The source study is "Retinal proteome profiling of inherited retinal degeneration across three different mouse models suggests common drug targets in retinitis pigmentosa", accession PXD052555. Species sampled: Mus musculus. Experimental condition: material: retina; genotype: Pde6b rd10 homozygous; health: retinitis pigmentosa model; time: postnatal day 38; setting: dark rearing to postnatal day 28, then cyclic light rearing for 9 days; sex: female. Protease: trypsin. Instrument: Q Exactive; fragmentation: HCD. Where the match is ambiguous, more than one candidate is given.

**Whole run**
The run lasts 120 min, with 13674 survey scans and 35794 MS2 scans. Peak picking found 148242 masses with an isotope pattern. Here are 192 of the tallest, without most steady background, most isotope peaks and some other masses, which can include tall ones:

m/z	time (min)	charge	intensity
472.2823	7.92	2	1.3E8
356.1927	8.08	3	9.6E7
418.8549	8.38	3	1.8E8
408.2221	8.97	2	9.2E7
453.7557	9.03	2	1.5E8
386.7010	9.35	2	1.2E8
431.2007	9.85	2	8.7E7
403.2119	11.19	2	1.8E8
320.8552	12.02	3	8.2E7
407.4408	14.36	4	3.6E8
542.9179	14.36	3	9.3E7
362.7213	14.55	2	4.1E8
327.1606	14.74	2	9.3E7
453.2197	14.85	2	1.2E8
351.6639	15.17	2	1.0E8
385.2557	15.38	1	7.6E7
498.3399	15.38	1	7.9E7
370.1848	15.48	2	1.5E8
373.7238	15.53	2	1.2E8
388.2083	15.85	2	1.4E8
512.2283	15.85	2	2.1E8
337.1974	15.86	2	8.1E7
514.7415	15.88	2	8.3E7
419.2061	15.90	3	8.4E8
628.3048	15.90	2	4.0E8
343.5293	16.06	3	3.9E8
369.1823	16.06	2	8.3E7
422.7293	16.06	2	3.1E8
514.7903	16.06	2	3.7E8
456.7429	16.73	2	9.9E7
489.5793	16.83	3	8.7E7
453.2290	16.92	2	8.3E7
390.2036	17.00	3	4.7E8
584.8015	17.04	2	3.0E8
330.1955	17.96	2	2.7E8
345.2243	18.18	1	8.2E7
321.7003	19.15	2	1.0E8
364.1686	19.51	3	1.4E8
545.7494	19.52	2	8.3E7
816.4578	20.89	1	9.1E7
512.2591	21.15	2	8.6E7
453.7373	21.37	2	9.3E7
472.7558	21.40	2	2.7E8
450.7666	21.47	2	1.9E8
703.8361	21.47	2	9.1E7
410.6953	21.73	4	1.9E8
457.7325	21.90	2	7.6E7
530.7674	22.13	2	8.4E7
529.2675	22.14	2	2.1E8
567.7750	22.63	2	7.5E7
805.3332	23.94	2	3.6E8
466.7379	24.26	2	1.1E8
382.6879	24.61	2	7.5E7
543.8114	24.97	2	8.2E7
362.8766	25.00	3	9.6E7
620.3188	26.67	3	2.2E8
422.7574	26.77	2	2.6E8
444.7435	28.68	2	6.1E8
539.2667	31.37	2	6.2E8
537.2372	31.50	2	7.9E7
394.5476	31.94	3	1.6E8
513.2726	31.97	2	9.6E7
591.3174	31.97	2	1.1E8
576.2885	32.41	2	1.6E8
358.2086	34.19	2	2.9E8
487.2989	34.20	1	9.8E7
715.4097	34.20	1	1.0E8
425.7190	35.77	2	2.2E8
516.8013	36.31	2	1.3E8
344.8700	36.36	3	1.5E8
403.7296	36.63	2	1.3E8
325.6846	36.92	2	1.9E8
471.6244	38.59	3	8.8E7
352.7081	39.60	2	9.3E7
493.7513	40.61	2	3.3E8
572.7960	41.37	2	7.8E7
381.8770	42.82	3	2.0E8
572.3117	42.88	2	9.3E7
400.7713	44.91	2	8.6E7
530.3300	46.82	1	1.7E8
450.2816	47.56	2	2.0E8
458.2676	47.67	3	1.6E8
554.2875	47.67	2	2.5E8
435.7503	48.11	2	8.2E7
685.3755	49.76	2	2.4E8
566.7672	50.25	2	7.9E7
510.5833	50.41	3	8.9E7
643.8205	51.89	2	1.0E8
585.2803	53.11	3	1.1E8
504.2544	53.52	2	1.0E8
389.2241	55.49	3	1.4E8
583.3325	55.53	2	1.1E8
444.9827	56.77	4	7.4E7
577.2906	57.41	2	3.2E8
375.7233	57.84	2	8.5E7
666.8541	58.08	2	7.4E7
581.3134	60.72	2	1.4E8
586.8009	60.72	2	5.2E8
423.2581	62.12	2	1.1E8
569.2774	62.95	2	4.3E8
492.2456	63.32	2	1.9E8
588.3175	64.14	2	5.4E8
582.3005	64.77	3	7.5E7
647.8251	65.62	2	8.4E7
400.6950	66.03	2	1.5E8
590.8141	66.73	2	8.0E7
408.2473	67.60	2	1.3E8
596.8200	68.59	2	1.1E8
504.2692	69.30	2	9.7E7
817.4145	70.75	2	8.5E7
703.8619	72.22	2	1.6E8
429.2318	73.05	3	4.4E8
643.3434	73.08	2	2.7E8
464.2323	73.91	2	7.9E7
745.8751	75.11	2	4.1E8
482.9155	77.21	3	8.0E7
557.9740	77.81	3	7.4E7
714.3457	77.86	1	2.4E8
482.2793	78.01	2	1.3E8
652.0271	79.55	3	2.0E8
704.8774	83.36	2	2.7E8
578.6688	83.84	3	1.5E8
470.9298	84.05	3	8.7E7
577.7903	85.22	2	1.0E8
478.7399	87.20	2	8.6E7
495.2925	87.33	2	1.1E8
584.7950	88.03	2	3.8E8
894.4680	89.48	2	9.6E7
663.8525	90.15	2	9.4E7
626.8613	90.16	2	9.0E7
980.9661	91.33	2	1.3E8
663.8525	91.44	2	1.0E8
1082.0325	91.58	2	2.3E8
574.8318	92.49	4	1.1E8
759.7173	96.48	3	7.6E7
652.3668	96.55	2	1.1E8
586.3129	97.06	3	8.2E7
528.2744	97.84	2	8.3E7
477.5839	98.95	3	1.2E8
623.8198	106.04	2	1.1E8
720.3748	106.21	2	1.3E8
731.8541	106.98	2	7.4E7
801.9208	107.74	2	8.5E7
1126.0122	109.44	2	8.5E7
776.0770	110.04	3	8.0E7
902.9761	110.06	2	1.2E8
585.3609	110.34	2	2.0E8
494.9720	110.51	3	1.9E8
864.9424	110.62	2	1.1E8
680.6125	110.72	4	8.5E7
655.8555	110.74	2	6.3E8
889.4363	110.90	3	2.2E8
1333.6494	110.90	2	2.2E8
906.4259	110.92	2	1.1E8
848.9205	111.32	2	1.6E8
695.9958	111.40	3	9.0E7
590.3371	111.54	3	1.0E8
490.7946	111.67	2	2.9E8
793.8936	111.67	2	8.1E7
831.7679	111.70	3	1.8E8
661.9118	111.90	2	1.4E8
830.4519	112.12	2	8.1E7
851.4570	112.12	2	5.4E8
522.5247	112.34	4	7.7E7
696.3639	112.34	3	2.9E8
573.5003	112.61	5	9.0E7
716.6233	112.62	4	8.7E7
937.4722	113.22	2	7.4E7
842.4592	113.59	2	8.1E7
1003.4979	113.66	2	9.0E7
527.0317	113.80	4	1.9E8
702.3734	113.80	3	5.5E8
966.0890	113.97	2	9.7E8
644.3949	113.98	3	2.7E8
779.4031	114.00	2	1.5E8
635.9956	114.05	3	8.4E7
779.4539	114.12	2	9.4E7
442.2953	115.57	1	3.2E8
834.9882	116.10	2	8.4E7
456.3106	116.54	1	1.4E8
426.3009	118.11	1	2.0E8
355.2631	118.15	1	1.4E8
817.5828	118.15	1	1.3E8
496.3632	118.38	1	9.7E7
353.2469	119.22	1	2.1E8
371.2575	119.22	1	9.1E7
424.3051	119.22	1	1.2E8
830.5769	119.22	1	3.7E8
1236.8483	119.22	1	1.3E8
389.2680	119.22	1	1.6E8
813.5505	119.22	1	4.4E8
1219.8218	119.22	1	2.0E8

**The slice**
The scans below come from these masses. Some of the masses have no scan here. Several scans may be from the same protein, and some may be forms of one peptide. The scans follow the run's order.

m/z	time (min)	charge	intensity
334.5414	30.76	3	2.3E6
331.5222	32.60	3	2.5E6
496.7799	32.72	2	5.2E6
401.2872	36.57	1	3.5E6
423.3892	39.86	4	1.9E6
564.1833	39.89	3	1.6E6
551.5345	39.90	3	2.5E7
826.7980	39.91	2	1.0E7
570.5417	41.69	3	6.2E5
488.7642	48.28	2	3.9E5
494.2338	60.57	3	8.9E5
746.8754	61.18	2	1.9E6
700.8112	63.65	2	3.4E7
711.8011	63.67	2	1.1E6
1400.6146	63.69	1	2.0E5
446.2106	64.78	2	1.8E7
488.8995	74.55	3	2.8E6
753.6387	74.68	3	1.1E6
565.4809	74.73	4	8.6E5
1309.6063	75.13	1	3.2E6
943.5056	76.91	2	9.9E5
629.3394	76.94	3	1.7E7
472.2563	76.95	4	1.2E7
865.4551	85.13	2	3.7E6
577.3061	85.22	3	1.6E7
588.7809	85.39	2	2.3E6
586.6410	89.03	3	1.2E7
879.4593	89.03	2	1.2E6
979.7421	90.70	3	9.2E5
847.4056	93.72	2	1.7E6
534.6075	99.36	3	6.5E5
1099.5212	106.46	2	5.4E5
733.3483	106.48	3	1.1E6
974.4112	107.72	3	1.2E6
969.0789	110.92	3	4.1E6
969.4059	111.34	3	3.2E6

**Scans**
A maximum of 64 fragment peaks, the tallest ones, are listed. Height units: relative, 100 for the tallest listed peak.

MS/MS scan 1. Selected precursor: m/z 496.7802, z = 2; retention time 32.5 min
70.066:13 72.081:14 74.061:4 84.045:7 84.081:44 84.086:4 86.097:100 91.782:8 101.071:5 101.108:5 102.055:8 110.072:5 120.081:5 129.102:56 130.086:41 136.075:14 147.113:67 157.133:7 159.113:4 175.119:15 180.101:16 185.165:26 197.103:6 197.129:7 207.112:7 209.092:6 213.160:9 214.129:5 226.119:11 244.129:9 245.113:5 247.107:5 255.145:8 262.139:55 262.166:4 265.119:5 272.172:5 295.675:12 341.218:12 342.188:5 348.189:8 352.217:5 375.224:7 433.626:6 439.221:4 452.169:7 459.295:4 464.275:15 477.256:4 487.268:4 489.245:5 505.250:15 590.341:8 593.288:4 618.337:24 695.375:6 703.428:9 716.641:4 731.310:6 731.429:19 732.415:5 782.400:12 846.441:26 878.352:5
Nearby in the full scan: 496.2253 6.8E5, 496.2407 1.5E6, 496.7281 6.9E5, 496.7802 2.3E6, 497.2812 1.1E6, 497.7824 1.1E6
Best match: GRQYLLDK
Assignment confidence: 0.99
Source protein: Gamma-crystallin S (Crygs, O35486)
Matched peaks: 84.045 imm(Q-NH3); 84.081 imm(K-NH3); 86.097 imm(L/I); 101.071 imm(Q); 101.108 imm(K); 129.102 y1-H2O; 130.086 y1-NH3; 136.075 imm(Y); 147.113 y1; 197.103 b2-NH3; 214.129 b2; 244.129 y2-H2O; 245.113 y2-NH3; 262.139 y2; 342.188 b3; 375.224 y3; 477.256 a4; 505.250 b4; 590.341 a5; 618.337 b5; 846.441 b7

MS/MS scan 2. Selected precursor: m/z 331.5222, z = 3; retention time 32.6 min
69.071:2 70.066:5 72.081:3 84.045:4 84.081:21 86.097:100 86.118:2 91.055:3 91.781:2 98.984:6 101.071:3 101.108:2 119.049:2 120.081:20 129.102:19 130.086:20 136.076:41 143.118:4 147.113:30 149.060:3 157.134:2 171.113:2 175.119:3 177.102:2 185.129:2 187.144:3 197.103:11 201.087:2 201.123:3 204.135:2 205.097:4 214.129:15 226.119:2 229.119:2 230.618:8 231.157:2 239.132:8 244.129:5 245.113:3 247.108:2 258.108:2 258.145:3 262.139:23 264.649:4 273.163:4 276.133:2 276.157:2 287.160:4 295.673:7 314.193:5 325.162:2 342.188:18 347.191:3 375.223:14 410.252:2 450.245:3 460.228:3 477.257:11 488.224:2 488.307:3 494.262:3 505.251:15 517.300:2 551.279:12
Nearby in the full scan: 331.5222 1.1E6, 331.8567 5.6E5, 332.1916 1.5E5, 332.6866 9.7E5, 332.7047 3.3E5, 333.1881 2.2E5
The same neutral mass as scan 1, at another charge and at about the same time. Recurring here: that scan's b2, b3, b4, y1, y2 and y3.
Best match: GRQYLLDK
Assignment confidence: 0.99
Source protein: Gamma-crystallin S (Crygs, O35486)
Matched peaks: 84.045 imm(Q-NH3); 84.081 imm(K-NH3); 86.097 imm(L/I); 101.071 imm(Q); 101.108 imm(K); 129.102 y1-H2O; 130.086 y1-NH3; 136.076 imm(Y); 147.113 y1; 197.103 b2-NH3; 201.123 internal LD-CO; 214.129 b2; 229.119 internal LD; 244.129 y2-H2O; 245.113 y2-NH3; 262.139 y2; 314.193 a3; 325.162 b3-NH3; 342.188 b3; 375.223 y3; 477.257 a4; 488.224 b4-NH3; 488.307 y4; 505.251 b4

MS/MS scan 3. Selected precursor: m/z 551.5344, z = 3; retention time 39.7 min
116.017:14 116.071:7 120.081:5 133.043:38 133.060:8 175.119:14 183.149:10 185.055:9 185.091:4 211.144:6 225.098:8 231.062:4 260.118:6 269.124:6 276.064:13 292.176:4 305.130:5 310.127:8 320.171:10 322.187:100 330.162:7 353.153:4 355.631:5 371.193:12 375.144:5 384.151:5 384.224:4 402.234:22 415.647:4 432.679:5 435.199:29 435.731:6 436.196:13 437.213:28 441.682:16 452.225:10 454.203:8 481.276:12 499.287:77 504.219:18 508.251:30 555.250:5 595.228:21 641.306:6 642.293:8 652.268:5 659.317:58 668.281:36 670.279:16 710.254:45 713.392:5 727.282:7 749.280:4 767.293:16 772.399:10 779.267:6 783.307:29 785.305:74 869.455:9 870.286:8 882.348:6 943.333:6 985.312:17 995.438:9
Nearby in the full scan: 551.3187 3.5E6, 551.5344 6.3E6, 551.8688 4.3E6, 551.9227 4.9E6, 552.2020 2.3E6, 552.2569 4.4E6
Best match: RYDC[+57.0215]DC[+57.0215]DC[+57.0215]ADFR
Assignment confidence: 0.99
Source protein: Gamma-crystallin S (Crygs, O35486)
Matched peaks: 120.081 imm(F); 133.043 imm(C(cam)); 175.119 y1; 292.176 a2; 320.171 b2; 322.187 y2; 355.631 b5²⁺; 435.199 b3; 437.213 y3; 508.251 y4; 595.228 b4; 668.281 y5; 710.254 b5; 783.307 y6; 870.286 b6; 943.333 y7; 985.312 b7
Probable co-eluting peptide: HSQTTDDPLC[+57.0215]PPGTK, 3+, precursor 551.92. Ions: 225.098 b2; 402.234 y4; 454.203 b4; 499.287 y5; 555.250 b5; 659.317 y6; 670.279 b6; 772.399 y7; 785.305 b7; 869.455 y8; 995.438 b9

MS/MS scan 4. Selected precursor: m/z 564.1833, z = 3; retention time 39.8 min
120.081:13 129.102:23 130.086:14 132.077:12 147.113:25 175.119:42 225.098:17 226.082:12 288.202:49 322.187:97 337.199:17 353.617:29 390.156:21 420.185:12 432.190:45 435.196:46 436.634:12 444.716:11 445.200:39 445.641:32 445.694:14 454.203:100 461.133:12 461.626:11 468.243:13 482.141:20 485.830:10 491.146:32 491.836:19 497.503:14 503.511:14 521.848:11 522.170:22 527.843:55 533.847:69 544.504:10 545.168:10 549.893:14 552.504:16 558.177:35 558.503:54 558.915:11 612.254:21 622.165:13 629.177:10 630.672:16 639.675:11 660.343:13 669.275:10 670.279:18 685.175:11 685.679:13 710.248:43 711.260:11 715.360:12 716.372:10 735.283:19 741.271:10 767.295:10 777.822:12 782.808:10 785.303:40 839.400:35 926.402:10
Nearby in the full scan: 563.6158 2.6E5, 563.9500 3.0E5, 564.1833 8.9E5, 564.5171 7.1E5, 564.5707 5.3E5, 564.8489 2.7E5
Best match: RYDC[+57.0215]DC[+57.0215]DC[+57.0215]ADFR plus a calcium ion in place of two protons (+37.947 Da), site not determined
Assignment confidence: 0.40
Source protein: Gamma-crystallin S (Crygs, O35486), if the peptide is right
Matched peaks: 120.081 imm(F); 175.119 y1; 322.187 y2; 353.617 y5²⁺; 435.196 b3; 482.141 y7-H2O²⁺; 491.146 y7²⁺; 558.177 prec-H2O³⁺; 558.503 prec-NH3³⁺; 685.175 b10²⁺; 685.679 b10²⁺+i; 710.248 b5

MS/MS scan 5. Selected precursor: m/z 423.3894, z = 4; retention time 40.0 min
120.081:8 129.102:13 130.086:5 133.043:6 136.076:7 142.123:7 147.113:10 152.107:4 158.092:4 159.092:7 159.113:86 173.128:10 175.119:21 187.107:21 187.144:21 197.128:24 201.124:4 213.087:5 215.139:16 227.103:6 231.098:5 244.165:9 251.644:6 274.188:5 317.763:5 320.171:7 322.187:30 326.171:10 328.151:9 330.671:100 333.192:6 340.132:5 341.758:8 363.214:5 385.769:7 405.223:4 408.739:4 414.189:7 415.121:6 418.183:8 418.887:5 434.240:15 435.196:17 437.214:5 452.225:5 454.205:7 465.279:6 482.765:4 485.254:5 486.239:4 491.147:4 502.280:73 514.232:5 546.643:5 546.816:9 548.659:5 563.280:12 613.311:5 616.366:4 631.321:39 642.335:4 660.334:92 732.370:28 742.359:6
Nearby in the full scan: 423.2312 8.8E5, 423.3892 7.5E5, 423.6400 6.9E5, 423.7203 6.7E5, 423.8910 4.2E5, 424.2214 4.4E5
Best match: RYDC[+57.0215]DC[+57.0215]DC[+57.0215]ADFR with a calcium ion in place of two protons (+37.947 Da) (unlocalised)
Assignment confidence: 0.40
Source protein: Gamma-crystallin S (Crygs, O35486), if the peptide is right
Matched peaks: 120.081 imm(F); 133.043 imm(C(cam)); 136.076 imm(Y); 158.092 y1-NH3; 175.119 y1; 320.171 b2; 322.187 y2; 418.887 prec-H2O⁴⁺; 435.196 b3; 437.214 y3; 491.147 y7²⁺; 548.659 y8²⁺

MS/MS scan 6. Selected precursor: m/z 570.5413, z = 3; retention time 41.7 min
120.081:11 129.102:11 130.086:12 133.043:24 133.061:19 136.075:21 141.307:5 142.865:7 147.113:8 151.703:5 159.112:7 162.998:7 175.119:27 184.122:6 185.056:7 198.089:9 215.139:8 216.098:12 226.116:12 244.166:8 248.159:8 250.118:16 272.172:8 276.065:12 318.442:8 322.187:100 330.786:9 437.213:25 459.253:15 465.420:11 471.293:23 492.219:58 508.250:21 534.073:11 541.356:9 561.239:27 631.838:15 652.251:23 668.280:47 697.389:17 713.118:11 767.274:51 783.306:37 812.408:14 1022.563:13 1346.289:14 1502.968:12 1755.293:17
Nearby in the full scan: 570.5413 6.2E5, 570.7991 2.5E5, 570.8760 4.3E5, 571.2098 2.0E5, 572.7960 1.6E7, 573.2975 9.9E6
Against scan 3, this peptide measures about 57.02 Da heavier. Recurring here: scan 3's y1, y2, y3, y4, y5 and y6. Shifted by that mass: scan 3's b3 to 492.219, b4 to 652.251, b5 to 767.274.
Best match: [+57.0215]-RYDC[+57.0215]DC[+57.0215]DC[+57.0215]ADFR
Assignment confidence: 0.70
Source protein: Gamma-crystallin S (Crygs, O35486), if the peptide is right
Matched peaks: 120.081 imm(F); 133.043 imm(C(cam)); 136.075 imm(Y); 175.119 y1; 276.065 internal DC[+57.0215]; 322.187 y2; 437.213 y3; 492.219 b3; 508.250 y4; 652.251 b4; 668.280 y5; 767.274 b5; 783.306 y6

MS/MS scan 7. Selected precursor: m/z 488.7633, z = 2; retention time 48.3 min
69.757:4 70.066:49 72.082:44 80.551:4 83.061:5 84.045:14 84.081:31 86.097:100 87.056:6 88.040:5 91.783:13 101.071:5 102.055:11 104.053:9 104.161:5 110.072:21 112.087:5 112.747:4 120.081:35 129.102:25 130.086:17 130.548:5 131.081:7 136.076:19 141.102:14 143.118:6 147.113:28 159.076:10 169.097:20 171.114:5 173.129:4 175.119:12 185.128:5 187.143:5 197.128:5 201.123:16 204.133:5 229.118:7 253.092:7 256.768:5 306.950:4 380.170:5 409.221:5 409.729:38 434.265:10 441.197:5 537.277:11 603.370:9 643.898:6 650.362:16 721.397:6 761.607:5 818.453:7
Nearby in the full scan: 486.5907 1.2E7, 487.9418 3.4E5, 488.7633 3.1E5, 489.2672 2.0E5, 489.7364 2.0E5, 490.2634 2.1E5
Best match: ASPAIQSFR
Assignment confidence: 0.99
Source protein: Gamma-crystallin S (Crygs, O35486)
Matched peaks: 70.066 imm(P); 84.045 imm(Q-NH3); 86.097 imm(L/I); 101.071 imm(Q); 112.087 imm(R-NH3); 120.081 imm(F); 131.081 a2; 141.102 internal PA-CO; 159.076 b2; 169.097 internal PA; 175.119 y1; 185.128 internal AI; 409.221 y3; 409.729 y7²⁺; 537.277 y4; 650.362 y5; 721.397 y6; 818.453 y7

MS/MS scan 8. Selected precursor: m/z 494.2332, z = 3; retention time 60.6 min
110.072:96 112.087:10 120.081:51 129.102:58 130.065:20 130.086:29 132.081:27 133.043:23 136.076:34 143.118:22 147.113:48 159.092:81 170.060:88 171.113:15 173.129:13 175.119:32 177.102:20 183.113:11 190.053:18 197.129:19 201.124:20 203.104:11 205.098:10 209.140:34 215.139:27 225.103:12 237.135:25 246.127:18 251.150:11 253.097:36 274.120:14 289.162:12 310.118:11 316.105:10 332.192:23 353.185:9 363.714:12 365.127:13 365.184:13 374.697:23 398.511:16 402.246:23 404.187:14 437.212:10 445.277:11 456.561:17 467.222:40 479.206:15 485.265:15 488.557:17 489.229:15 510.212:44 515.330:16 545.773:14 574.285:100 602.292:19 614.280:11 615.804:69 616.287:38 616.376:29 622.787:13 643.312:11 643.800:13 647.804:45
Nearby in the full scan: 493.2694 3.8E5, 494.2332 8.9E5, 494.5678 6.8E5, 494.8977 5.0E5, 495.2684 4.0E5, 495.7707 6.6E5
Best match: WM[+15.9949]GLNDRLGSC[+57.0215]R
Assignment confidence: 0.99
Source protein: Gamma-crystallin S (Crygs, O35486)
Matched peaks: 112.087 imm(R-NH3); 133.043 imm(C(cam)); 159.092 imm(W); 175.119 y1; 316.105 b2-H2O; 374.697 y6²⁺; 479.206 y4; 488.557 prec-NH3³⁺; 489.229 y8²⁺; 545.773 y9²⁺; 574.285 y10²⁺; 615.804 y11-CH4SO²⁺; 647.804 y11²⁺

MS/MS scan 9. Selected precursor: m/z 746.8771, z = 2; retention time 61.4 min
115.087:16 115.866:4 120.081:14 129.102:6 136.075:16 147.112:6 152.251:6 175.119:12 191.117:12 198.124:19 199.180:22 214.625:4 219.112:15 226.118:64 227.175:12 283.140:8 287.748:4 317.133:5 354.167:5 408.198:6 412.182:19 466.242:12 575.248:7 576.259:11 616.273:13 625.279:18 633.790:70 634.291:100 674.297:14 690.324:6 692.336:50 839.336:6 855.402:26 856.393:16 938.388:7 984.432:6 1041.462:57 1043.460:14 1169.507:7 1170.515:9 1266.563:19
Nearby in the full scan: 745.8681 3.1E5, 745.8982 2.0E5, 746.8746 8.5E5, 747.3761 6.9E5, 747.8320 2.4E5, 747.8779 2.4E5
Best match: ILPQGEYPEYQR
Assignment confidence: 0.99
Source protein: Gamma-crystallin S (Crygs, O35486)
Matched peaks: 136.075 imm(Y); 175.119 y1; 198.124 internal PQ-CO; 199.180 a2; 226.118 internal PQ; 227.175 b2; 283.140 internal PQG; 412.182 internal PQGE; 466.242 y3; 575.248 internal PQGEY; 576.259 y9-H2O²⁺; 625.279 y10-NH3²⁺; 633.790 y10²⁺; 634.291 y10²⁺+i; 690.324 y11²⁺; 692.336 y5; 855.402 y6; 984.432 y7; 1041.462 y8; 1169.507 y9; 1170.515 y9+i; 1266.563 y10

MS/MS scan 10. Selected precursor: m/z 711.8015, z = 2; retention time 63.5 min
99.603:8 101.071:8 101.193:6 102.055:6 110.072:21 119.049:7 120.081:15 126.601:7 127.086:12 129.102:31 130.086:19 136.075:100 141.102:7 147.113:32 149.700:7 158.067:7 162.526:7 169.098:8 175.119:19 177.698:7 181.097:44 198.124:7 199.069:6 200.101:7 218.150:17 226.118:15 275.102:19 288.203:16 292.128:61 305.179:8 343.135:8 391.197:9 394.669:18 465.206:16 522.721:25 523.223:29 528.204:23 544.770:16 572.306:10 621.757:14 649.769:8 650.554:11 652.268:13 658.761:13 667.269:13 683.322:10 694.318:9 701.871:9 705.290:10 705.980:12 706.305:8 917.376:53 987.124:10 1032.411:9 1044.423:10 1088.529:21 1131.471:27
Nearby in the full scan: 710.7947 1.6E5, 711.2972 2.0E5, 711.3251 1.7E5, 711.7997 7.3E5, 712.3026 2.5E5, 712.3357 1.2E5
Best match: YQVDPDAC[+57.0215]FSAK with a sodium ion in place of a proton (+21.982 Da); the site is not settled
Assignment confidence: 0.90
Source protein: Non-selective voltage-gated ion channel VDAC1 (Vdac1, Q60932)
Matched peaks: 101.071 imm(Q); 120.081 imm(F); 129.102 y1-H2O; 130.086 y1-NH3; 136.075 imm(Y); 147.113 y1; 218.150 y2; 275.102 b2-NH3; 292.128 b2; 305.179 y3; 391.197 b3; 621.757 y11-NH3²⁺; 683.322 y6; 917.376 y8; 1032.411 y9; 1131.471 y10

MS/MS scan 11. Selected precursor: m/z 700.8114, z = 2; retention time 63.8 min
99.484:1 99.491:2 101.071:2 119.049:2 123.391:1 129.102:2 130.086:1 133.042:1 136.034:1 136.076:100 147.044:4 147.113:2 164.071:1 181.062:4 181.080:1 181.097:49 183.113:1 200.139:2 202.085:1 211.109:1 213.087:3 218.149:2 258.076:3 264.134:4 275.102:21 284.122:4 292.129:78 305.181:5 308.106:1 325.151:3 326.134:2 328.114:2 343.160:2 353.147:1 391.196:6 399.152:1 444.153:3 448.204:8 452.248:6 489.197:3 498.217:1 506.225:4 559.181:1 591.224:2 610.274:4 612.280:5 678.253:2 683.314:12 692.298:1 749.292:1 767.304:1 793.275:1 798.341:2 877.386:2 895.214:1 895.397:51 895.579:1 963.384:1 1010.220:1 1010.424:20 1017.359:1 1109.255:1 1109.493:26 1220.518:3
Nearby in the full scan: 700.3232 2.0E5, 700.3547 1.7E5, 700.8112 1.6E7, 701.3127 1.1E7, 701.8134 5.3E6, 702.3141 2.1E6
Compared with scan 10, the neutral mass is about 21.98 Da lighter. Shared peaks include that scan's b2, b3, y1, y2, y3 and y6. Shifted by that mass: scan 10's y8 to 895.397, y9 to 1010.424, y10 to 1109.493.
Best match: YQVDPDAC[+57.0215]FSAK
Assignment confidence: 0.99
Source protein: Non-selective voltage-gated ion channel VDAC1 (Vdac1, Q60932)
Matched peaks: 101.071 imm(Q); 129.102 y1-H2O; 130.086 y1-NH3; 133.042 imm(C(cam)); 136.076 imm(Y); 147.113 y1; 200.139 y2-H2O; 213.087 internal DP; 218.149 y2; 264.134 a2; 275.102 b2-NH3; 284.122 internal PDA; 292.129 b2; 305.181 y3; 308.106 internal C[+57.0215]F; 328.114 internal DPD; 343.160 internal QVD; 391.196 b3; 399.152 internal DPDA; 444.153 internal PDAC[+57.0215]; 448.204 y8²⁺; 452.248 y4; 489.197 b4-NH3; 506.225 b4; 591.224 internal PDAC[+57.0215]F; 610.274 y11-H2O²⁺; 612.280 y5; 678.253 internal PDAC[+57.0215]FS; 683.314 y6; 692.298 prec-NH3²⁺; 798.341 y7; 877.386 y8-H2O; 895.397 y8; 1010.424 y9; 1109.493 y10; 1220.518 y11-NH3

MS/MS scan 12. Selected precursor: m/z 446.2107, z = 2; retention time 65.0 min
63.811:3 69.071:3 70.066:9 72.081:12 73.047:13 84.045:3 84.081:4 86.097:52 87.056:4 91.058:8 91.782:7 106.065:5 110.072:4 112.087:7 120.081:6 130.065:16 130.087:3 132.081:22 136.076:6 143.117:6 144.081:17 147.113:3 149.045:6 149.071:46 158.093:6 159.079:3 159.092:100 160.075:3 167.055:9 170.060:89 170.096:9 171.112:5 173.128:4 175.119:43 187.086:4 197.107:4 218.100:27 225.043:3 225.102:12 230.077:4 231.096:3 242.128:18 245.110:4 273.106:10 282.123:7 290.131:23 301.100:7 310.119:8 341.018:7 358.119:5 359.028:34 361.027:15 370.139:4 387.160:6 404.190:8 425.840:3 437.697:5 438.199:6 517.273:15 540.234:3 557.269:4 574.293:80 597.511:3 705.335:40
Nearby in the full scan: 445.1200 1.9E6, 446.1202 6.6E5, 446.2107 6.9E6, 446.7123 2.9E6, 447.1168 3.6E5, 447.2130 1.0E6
Best match: WMGLNDR
Assignment confidence: 0.99
Source protein: Gamma-crystallin S (Crygs, O35486)
Matched peaks: 86.097 imm(L/I); 87.056 imm(N); 112.087 imm(R-NH3); 143.117 internal GL-CO; 158.093 y1-NH3; 159.092 imm(W); 171.112 internal GL; 175.119 y1; 230.077 internal ND; 290.131 a2; 387.160 y3-NH3; 404.190 y3; 437.697 prec-NH3²⁺; 517.273 y4; 557.269 y5-NH3; 574.293 y5; 705.335 y6

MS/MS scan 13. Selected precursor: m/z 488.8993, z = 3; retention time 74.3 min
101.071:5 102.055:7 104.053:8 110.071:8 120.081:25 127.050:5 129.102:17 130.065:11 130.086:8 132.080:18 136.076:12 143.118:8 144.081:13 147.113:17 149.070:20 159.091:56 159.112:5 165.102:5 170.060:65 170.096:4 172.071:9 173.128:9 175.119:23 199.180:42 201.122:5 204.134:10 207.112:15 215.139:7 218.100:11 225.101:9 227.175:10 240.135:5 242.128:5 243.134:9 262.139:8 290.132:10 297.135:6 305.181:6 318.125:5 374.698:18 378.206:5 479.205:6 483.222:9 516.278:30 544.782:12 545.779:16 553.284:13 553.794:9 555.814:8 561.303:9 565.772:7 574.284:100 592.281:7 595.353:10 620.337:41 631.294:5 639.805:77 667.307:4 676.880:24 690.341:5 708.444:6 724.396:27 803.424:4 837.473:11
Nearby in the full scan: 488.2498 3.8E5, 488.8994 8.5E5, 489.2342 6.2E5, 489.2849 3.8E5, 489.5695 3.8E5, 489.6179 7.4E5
Relative to scan 8, this peptide measures about 16.00 Da lighter. The peaks in common include that scan's y1, y4, y6²⁺, y9²⁺ and y10²⁺. Shifted by that mass, divided by the ion's charge: scan 8's y11²⁺ to 639.805.
Best match: WMGLNDRLGSC[+57.0215]R
Assignment confidence: 0.99
Source protein: Gamma-crystallin S (Crygs, O35486)
Matched peaks: 104.053 imm(M); 159.091 imm(W); 175.119 y1; 290.132 a2; 318.125 b2; 374.698 y6²⁺; 479.205 y4; 483.222 prec-NH3³⁺; 545.779 y9²⁺; 565.772 b10²⁺; 574.284 y10²⁺; 592.281 y5; 631.294 y11-NH3²⁺; 639.805 y11²⁺

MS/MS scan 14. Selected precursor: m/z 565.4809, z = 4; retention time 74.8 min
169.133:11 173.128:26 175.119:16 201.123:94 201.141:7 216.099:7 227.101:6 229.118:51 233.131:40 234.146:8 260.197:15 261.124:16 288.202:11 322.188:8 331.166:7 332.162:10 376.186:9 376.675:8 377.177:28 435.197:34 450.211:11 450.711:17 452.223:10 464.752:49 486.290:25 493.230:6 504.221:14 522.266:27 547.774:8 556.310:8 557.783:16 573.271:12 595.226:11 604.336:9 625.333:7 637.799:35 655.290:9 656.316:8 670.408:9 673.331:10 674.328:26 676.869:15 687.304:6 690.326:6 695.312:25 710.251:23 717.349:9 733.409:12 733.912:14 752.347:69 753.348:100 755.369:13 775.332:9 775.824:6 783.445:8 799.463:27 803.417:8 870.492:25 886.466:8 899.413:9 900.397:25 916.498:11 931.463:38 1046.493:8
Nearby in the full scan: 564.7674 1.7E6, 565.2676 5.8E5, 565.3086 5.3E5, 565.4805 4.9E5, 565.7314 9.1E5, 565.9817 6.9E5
Against scan 3, the neutral mass is about 606.31 Da heavier. The peaks in common include that scan's b3, b4, b5 and y1.
Best match: RYDC[+57.0215]DC[+57.0215]DC[+57.0215]ADFRSYLSR
Assignment confidence: 0.99
Source protein: Gamma-crystallin S (Crygs, O35486)
Matched peaks: 175.119 y1; 435.197 b3; 464.752 y7²⁺; 522.266 y8²⁺; 557.783 y9²⁺; 595.226 b4; 625.333 y5; 637.799 y10²⁺; 695.312 y11²⁺; 710.251 b5; 775.332 y12²⁺
Probable co-eluting peptide: DLFPYEESK, 2+, precursor 564.27. Ions: 229.118 b2; 234.146 y2; 376.186 b3; 655.290 y5; 752.347 y6; 899.413 y7

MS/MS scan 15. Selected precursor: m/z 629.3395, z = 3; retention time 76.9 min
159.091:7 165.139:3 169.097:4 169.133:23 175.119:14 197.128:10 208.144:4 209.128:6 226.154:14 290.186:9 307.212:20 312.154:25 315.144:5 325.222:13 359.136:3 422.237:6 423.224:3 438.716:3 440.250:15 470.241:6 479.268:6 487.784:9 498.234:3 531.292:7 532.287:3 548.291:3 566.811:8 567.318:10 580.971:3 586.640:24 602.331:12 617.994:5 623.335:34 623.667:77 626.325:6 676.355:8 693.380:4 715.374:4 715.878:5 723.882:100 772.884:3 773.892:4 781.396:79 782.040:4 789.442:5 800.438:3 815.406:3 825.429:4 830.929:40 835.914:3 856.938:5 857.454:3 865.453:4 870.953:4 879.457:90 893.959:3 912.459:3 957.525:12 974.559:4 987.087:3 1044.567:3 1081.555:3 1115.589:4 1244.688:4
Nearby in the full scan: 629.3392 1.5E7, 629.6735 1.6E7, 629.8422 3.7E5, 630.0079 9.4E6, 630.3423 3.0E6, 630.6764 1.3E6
Best match: KPVDWGAASPAIQSFRR
Assignment confidence: 0.99
Source protein: Gamma-crystallin S (Crygs, O35486)
Matched peaks: 159.091 imm(W); 169.097 internal PA; 169.133 internal PV-CO; 175.119 y1; 197.128 internal PV; 208.144 b2-H2O; 209.128 b2-NH3; 226.154 b2; 307.212 b3-H2O; 312.154 internal PVD; 315.144 internal WGA; 325.222 b3; 359.136 internal DWG; 422.237 b4-H2O; 423.224 b4-NH3; 440.250 b4; 479.268 y8-NH3²⁺; 487.784 y8²⁺; 498.234 internal PVDW; 531.292 y9²⁺; 548.291 y4-NH3; 566.811 y10²⁺; 567.318 y10²⁺+i; 586.640 y16³⁺; 602.331 y11²⁺; 623.335 prec-H2O³⁺; 623.667 prec-NH3³⁺; 626.325 b5; 676.355 y5-NH3; 693.380 y5; 715.374 y13-NH3²⁺; 715.878 y13-NH3²⁺+i; 723.882 y13²⁺; 772.884 y14-NH3²⁺; 781.396 y14²⁺; 789.442 y6-NH3; 825.429 b8; 830.929 y15²⁺; 870.953 y16-NH3²⁺; 879.457 y16²⁺; 912.459 b9; 957.525 y8-NH3; 974.559 y8; 1044.567 y9-NH3; 1115.589 y10-NH3

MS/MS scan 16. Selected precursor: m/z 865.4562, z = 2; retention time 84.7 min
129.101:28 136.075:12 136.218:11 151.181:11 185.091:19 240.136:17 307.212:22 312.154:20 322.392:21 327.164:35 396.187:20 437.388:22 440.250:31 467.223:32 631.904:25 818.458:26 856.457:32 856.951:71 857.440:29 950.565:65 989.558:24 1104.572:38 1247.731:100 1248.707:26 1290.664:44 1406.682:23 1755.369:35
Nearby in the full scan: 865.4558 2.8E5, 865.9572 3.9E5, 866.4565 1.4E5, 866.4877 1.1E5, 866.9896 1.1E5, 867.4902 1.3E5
Best match: KPVDWGAASPAIQSFR
Assignment confidence: 0.60
Source protein: Gamma-crystallin S (Crygs, O35486), if the peptide is right
Matched peaks: 307.212 b3-H2O; 312.154 internal PVD; 327.164 internal AASP; 440.250 b4; 818.458 y7; 856.457 prec-H2O²⁺; 856.951 prec-NH3²⁺; 1104.572 y11; 1290.664 y12

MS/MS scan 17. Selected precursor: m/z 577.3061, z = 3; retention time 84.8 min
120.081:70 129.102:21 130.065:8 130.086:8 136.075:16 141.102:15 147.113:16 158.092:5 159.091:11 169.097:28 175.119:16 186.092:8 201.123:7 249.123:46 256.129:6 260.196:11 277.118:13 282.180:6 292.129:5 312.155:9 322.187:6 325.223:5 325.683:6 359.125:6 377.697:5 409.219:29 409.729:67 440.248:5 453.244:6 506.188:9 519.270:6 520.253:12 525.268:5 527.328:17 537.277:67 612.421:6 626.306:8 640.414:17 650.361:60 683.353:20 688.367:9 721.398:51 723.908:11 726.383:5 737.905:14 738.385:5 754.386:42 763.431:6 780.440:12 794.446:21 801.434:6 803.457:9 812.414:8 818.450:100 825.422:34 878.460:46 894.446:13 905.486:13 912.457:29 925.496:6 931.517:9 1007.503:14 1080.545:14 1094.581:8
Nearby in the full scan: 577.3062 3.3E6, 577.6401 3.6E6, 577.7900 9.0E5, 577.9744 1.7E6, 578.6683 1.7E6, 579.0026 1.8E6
Compared with scan 15, this peptide measures about 156.10 Da lighter. Recurring here: that scan's b3, b4, b8, b9 and y1. Shifted by that mass, divided by the ion's charge: scan 15's y5 to 537.277 (y4 here), y8 to 818.450 (y7 here), y8²⁺ to 409.729 (y7²⁺ here), y9²⁺ to 453.244 (y8²⁺ here).
Best match: KPVDWGAASPAIQSFR
Assignment confidence: 0.99
Source protein: Gamma-crystallin S (Crygs, O35486)
Matched peaks: 120.081 imm(F); 141.102 internal PA-CO; 158.092 y1-NH3; 159.091 imm(W); 169.097 internal PA; 175.119 y1; 256.129 internal ASP; 282.180 internal PAI; 312.155 internal PVD; 322.187 y2; 325.223 b3; 325.683 y5²⁺; 377.697 b7²⁺; 409.219 y3; 409.729 y7²⁺; 440.248 b4; 453.244 y8²⁺; 519.270 y4-H2O; 520.253 y4-NH3; 537.277 y4; 650.361 y5; 683.353 b6; 721.398 y6; 754.386 b7; 818.450 y7; 825.422 b8; 894.446 b9-H2O; 905.486 y8; 912.457 b9; 1080.545 b11

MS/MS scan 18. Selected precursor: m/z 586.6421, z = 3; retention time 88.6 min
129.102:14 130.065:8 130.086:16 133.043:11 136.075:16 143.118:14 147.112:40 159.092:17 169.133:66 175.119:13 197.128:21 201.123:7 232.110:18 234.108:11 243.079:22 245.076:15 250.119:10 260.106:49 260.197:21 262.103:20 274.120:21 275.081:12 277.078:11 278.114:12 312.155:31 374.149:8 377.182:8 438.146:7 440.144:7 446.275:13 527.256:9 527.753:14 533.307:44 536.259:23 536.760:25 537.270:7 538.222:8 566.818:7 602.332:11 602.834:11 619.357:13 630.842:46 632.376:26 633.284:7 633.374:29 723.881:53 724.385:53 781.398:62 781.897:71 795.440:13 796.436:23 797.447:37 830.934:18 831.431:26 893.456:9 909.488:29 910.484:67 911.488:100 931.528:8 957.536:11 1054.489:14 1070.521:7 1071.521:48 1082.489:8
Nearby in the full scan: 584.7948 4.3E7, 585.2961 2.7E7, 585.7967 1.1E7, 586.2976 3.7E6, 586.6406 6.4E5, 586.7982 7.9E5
Against scan 15, the neutral mass is about 128.09 Da lighter. Recurring here: scan 15's y1, y10²⁺, y11²⁺, y13²⁺, y14²⁺ and y15²⁺. Shifted by that mass: scan 15's b3 to 197.128 (b2 here), b4 to 312.155 (b3 here).
Best match: PVDWGAASPAIQSFRR
Assignment confidence: 0.90
Source protein: Gamma-crystallin S (Crygs, O35486)
Matched peaks: 159.092 imm(W); 169.133 a2; 175.119 y1; 197.128 b2; 312.155 b3; 566.818 y10²⁺; 602.332 y11²⁺; 602.834 y11²⁺+i; 630.842 y12²⁺; 723.881 y13²⁺; 724.385 y13²⁺+i; 781.398 y14²⁺; 781.897 y14²⁺+i; 830.934 y15²⁺; 831.431 y15²⁺+i

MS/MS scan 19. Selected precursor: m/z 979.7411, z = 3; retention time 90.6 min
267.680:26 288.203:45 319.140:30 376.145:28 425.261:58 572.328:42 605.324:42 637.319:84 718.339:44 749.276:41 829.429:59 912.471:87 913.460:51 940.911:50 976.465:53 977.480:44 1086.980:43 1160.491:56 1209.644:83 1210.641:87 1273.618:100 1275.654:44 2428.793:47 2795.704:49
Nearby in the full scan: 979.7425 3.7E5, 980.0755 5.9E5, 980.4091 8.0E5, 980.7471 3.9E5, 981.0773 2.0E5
Best match: GDFNGQM[+15.9949]YETTEDC[+57.0215]PSIM[+15.9949]EQFHLR
Assignment confidence: 0.90
Source protein: Gamma-crystallin S (Crygs, O35486)
Matched peaks: 288.203 y2; 319.140 internal FNG; 425.261 y3; 572.328 y4; 605.324 y10-CH4SO²⁺; 637.319 y10²⁺; 829.429 y6; 912.471 y7-CH4SO; 976.465 y7

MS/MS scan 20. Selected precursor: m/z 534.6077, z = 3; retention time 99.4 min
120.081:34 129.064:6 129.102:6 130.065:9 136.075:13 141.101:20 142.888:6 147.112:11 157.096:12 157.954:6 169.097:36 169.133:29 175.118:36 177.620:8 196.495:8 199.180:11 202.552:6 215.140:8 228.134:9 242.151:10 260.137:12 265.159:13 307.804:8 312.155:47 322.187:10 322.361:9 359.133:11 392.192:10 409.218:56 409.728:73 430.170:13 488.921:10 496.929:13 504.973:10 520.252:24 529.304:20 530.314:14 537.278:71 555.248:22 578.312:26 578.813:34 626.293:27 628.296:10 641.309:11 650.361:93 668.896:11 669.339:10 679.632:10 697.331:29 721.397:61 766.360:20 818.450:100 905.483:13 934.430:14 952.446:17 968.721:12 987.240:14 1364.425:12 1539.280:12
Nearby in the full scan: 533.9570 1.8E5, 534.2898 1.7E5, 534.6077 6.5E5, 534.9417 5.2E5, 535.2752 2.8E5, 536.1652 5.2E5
Compared with scan 17, the neutral mass is about 128.10 Da lighter. Shared peaks include that scan's y2, y3, y4, y5, y6, y7, y7²⁺ and y8. Moved by the same mass: that scan's b4 to 312.155 (b3 here), b7 to 626.293 (b6 here), b8 to 697.331 (b7 here), b11 to 952.446 (b10 here).
Best match: PVDWGAASPAIQSFR
Assignment confidence: 0.99
Source protein: Gamma-crystallin S (Crygs, O35486)
Matched peaks: 120.081 imm(F); 129.064 internal GA; 141.101 internal PA-CO; 169.097 internal PA; 169.133 a2; 175.118 y1; 242.151 internal IQ; 260.137 y4-H2O²⁺; 312.155 b3; 322.187 y2; 359.133 internal DWG; 392.192 y3-NH3; 409.218 y3; 409.728 y7²⁺; 430.170 internal DWGA; 520.252 y4-NH3; 537.278 y4; 626.293 b6; 650.361 y5; 669.339 a7; 697.331 b7; 721.397 y6; 818.450 y7; 905.483 y8; 952.446 b10

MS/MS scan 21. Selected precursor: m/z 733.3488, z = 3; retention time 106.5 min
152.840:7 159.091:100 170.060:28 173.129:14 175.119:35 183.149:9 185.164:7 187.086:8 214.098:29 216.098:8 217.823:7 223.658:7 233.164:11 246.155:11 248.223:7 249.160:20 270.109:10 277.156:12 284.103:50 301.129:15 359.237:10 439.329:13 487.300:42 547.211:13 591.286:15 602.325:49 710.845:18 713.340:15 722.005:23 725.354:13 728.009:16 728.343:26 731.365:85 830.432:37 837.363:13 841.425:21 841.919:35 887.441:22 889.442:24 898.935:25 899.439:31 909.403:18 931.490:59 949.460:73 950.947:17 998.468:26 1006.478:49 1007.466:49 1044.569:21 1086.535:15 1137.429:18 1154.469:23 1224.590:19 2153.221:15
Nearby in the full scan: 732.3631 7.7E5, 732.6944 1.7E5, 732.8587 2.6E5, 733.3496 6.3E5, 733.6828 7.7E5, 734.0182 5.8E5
Best match: WNTDNTLGTEITVEDQLAR with a sodium ion in place of a proton (+21.982 Da) (unlocalised)
Assignment confidence: 0.90
Source protein: Non-selective voltage-gated ion channel VDAC1 (Vdac1, Q60932)
Matched peaks: 159.091 imm(W); 175.119 y1; 216.098 internal NT; 246.155 y2; 284.103 b2-NH3; 301.129 b2; 359.237 y3; 487.300 y4; 602.325 y5; 731.365 y6; 830.432 y7; 898.935 y16²⁺; 899.439 y16²⁺+i; 931.490 y8; 949.460 y17²⁺; 1006.478 y18²⁺; 1044.569 y9; 1154.469 b10

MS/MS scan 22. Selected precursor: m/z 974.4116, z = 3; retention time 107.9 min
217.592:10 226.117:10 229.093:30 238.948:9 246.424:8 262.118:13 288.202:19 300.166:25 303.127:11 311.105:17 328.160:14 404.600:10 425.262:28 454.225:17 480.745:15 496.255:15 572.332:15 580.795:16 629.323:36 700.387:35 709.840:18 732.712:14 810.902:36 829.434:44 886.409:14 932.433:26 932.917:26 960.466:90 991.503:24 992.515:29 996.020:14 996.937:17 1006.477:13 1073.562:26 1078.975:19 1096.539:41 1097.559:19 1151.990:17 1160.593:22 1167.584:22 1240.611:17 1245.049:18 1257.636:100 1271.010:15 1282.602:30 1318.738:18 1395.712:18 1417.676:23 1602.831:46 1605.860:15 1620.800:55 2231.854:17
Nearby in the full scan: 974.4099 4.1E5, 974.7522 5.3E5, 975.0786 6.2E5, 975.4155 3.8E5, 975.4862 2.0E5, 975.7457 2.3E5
Compared with scan 19, the neutral mass is about 15.99 Da lighter. Shared peaks include scan 19's y2, y3, y4 and y6. Moved by the same mass, divided by the ion's charge: scan 19's y7 to 960.466, y10²⁺ to 629.323.
Best match: GDFNGQM[+15.9949]YETTEDC[+57.0215]PSIMEQFHLR
Assignment confidence: 0.99
Source protein: Gamma-crystallin S (Crygs, O35486)
Matched peaks: 262.118 internal FN; 288.202 y2; 311.105 internal M[+15.9949]Y; 425.262 y3; 480.745 y7²⁺; 572.332 y4; 580.795 y9²⁺; 629.323 y10²⁺; 700.387 y5; 829.434 y6; 932.433 y15²⁺; 960.466 y7; 996.937 y16²⁺; 1073.562 y8; 1151.990 y18²⁺; 1160.593 y9; 1240.611 y10-NH3; 1257.636 y10; 1417.676 y11

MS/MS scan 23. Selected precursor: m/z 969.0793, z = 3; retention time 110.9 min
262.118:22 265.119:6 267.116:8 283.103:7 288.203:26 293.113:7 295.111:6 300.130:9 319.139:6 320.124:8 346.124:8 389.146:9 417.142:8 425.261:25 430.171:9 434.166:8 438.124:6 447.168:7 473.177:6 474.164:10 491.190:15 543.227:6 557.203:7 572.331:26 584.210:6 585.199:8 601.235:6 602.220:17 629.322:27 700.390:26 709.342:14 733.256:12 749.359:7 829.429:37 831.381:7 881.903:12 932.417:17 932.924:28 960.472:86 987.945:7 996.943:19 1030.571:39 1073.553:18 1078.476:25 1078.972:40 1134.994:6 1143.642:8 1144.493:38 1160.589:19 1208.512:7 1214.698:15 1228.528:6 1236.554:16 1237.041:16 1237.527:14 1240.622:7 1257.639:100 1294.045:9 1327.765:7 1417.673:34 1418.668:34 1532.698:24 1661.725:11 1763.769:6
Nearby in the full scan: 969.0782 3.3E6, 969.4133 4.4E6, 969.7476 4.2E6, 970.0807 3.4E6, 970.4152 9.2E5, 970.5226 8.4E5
Compared with scan 22, this peptide measures about 16.00 Da lighter. Shared peaks include scan 22's y7, y8, y9, y10, y10²⁺, y11, y15²⁺ and y16²⁺.
Best match: GDFNGQMYETTEDC[+57.0215]PSIMEQFHLR
Assignment confidence: 0.99
Source protein: Gamma-crystallin S (Crygs, O35486)
Matched peaks: 262.118 internal FN; 265.119 internal YE-CO; 267.116 internal MY-CO; 288.203 y2; 293.113 internal YE; 295.111 internal MY; 300.130 internal NGQ; 319.139 internal FNG; 320.124 b3; 346.124 internal TED; 389.146 internal MEQ; 417.142 b4-NH3; 425.261 y3; 434.166 b4; 447.168 internal TTED; 473.177 b5-H2O; 474.164 b5-NH3; 491.190 b5; 572.331 y4; 601.235 b6-H2O; 602.220 b6-NH3; 629.322 y10²⁺; 700.390 y5; 709.342 y11²⁺; 733.256 b7-NH3; 829.429 y6; 831.381 y13²⁺; 881.903 y14²⁺; 932.417 y15²⁺; 932.924 y15²⁺+i; 960.472 y7; 987.945 y16-H2O²⁺; 996.943 y16²⁺; 1073.553 y8; 1078.476 y17²⁺; 1078.972 y17²⁺+i; 1134.994 y18-H2O²⁺; 1160.589 y9; 1240.622 y10-NH3; 1257.639 y10; 1417.673 y11; 1418.668 y11+i; 1532.698 y12; 1661.725 y13

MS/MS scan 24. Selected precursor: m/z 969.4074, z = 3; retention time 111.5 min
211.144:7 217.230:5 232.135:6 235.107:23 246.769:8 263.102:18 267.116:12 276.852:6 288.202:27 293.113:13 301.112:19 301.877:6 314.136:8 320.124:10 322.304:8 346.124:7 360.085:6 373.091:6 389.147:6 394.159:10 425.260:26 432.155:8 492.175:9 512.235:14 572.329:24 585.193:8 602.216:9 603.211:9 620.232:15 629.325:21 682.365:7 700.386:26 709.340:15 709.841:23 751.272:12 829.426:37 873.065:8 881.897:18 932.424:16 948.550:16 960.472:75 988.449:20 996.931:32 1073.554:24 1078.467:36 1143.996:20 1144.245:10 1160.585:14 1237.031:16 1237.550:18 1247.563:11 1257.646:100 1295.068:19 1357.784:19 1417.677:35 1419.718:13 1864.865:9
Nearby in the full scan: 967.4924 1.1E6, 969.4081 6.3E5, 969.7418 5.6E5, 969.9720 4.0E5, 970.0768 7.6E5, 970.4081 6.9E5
Against scan 23, this peptide measures about 0.98 Da heavier. Recurring here: scan 23's y10, y10²⁺, y11, y11²⁺, y14²⁺, y15²⁺, y16²⁺ and y17²⁺. Shifted by that mass: scan 23's b5 to 492.175.
Best match: GDFN[+0.9840]GQMYETTEDC[+57.0215]PSIMEQFHLR
Assignment confidence: 0.95
Source protein: Gamma-crystallin S (Crygs, O35486)
Matched peaks: 235.107 internal DF-CO; 263.102 internal DF; 288.202 y2; 293.113 internal YE; 301.112 internal N[+0.9840]GQ; 320.124 b3; 346.124 internal TED; 389.147 internal MEQ; 394.159 internal YET; 425.260 y3; 432.155 internal N[+0.9840]GQM; 492.175 b5; 572.329 y4; 602.216 b6-H2O; 603.211 b6-NH3; 620.232 b6; 629.325 y10²⁺; 700.386 y5; 709.340 y11²⁺; 709.841 y11²⁺+i; 751.272 b7; 829.426 y6; 881.897 y14²⁺; 932.424 y15²⁺; 960.472 y7; 996.931 y16²⁺; 1073.554 y8; 1078.467 y17²⁺; 1143.996 y18²⁺; 1160.585 y9; 1257.646 y10; 1417.677 y11

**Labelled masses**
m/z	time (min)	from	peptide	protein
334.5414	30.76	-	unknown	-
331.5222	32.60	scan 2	GRQYLLDK	Crygs
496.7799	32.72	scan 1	GRQYLLDK	Crygs
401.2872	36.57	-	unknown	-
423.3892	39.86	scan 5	RYDC[+57.0215]DC[+57.0215]DC[+57.0215]ADFR + a calcium ion in place of two protons (+37.947 Da) (site open) (only a guess)	Crygs, if the peptide is right
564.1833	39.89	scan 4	RYDC[+57.0215]DC[+57.0215]DC[+57.0215]ADFR and a calcium ion in place of two protons (+37.947 Da), position not fixed by the fragments (only a guess)	Crygs, if the peptide is right
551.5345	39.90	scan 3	RYDC[+57.0215]DC[+57.0215]DC[+57.0215]ADFR	Crygs
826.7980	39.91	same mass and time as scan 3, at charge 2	RYDC[+57.0215]DC[+57.0215]DC[+57.0215]ADFR	Crygs
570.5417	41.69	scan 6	[+57.0215]-RYDC[+57.0215]DC[+57.0215]DC[+57.0215]ADFR (uncertain)	Crygs, if the peptide is right
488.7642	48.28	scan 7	ASPAIQSFR	Crygs
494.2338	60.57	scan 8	WM[+15.9949]GLNDRLGSC[+57.0215]R	Crygs
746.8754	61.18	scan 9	ILPQGEYPEYQR	Crygs
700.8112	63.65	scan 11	YQVDPDAC[+57.0215]FSAK	Vdac1
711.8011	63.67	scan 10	YQVDPDAC[+57.0215]FSAK plus a sodium ion in place of a proton (+21.982 Da), site not determined	Vdac1
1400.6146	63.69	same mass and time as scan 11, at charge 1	YQVDPDAC[+57.0215]FSAK	Vdac1
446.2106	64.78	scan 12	WMGLNDR	Crygs
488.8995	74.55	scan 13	WMGLNDRLGSC[+57.0215]R	Crygs
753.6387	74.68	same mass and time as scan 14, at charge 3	RYDC[+57.0215]DC[+57.0215]DC[+57.0215]ADFRSYLSR	Crygs
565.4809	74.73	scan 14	RYDC[+57.0215]DC[+57.0215]DC[+57.0215]ADFRSYLSR	Crygs
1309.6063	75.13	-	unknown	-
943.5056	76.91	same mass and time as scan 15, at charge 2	KPVDWGAASPAIQSFRR	Crygs
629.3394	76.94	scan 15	KPVDWGAASPAIQSFRR	Crygs
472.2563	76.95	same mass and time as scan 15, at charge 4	KPVDWGAASPAIQSFRR	Crygs
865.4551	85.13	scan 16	KPVDWGAASPAIQSFR (uncertain)	Crygs, if the peptide is right
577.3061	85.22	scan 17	KPVDWGAASPAIQSFR	Crygs
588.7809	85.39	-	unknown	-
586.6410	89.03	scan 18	PVDWGAASPAIQSFRR	Crygs
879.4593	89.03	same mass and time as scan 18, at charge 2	PVDWGAASPAIQSFRR	Crygs
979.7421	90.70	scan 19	GDFNGQM[+15.9949]YETTEDC[+57.0215]PSIM[+15.9949]EQFHLR	Crygs
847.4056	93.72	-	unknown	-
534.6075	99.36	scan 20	PVDWGAASPAIQSFR	Crygs
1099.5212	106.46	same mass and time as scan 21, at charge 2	WNTDNTLGTEITVEDQLAR, carrying a sodium ion in place of a proton (+21.982 Da) at an undetermined site	Vdac1
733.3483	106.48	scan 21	WNTDNTLGTEITVEDQLAR, carrying a sodium ion in place of a proton (+21.982 Da) at an undetermined site	Vdac1
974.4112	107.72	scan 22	GDFNGQM[+15.9949]YETTEDC[+57.0215]PSIMEQFHLR	Crygs
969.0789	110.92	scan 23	GDFNGQMYETTEDC[+57.0215]PSIMEQFHLR	Crygs
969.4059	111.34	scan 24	GDFN[+0.9840]GQMYETTEDC[+57.0215]PSIMEQFHLR	Crygs

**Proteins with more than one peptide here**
- Scans 1, 2, 3, 7, 8, 9, 12, 13, 14, 15, 17, 18, 19, 20, 22, 23 and 24: 12 peptides of Gamma-crystallin S (Crygs, O35486). These scans cover residues 20-36, 61-84, 102-125, 147-154 and 159-175 of its 178 residues. Scans 4, 5, 6 and 16 may belong here too.
- Scans 10, 11 and 21: 2 peptides of Non-selective voltage-gated ion channel VDAC1 (Vdac1, Q60932). These scans cover residues 88-106 and 238-249 of its 296 residues.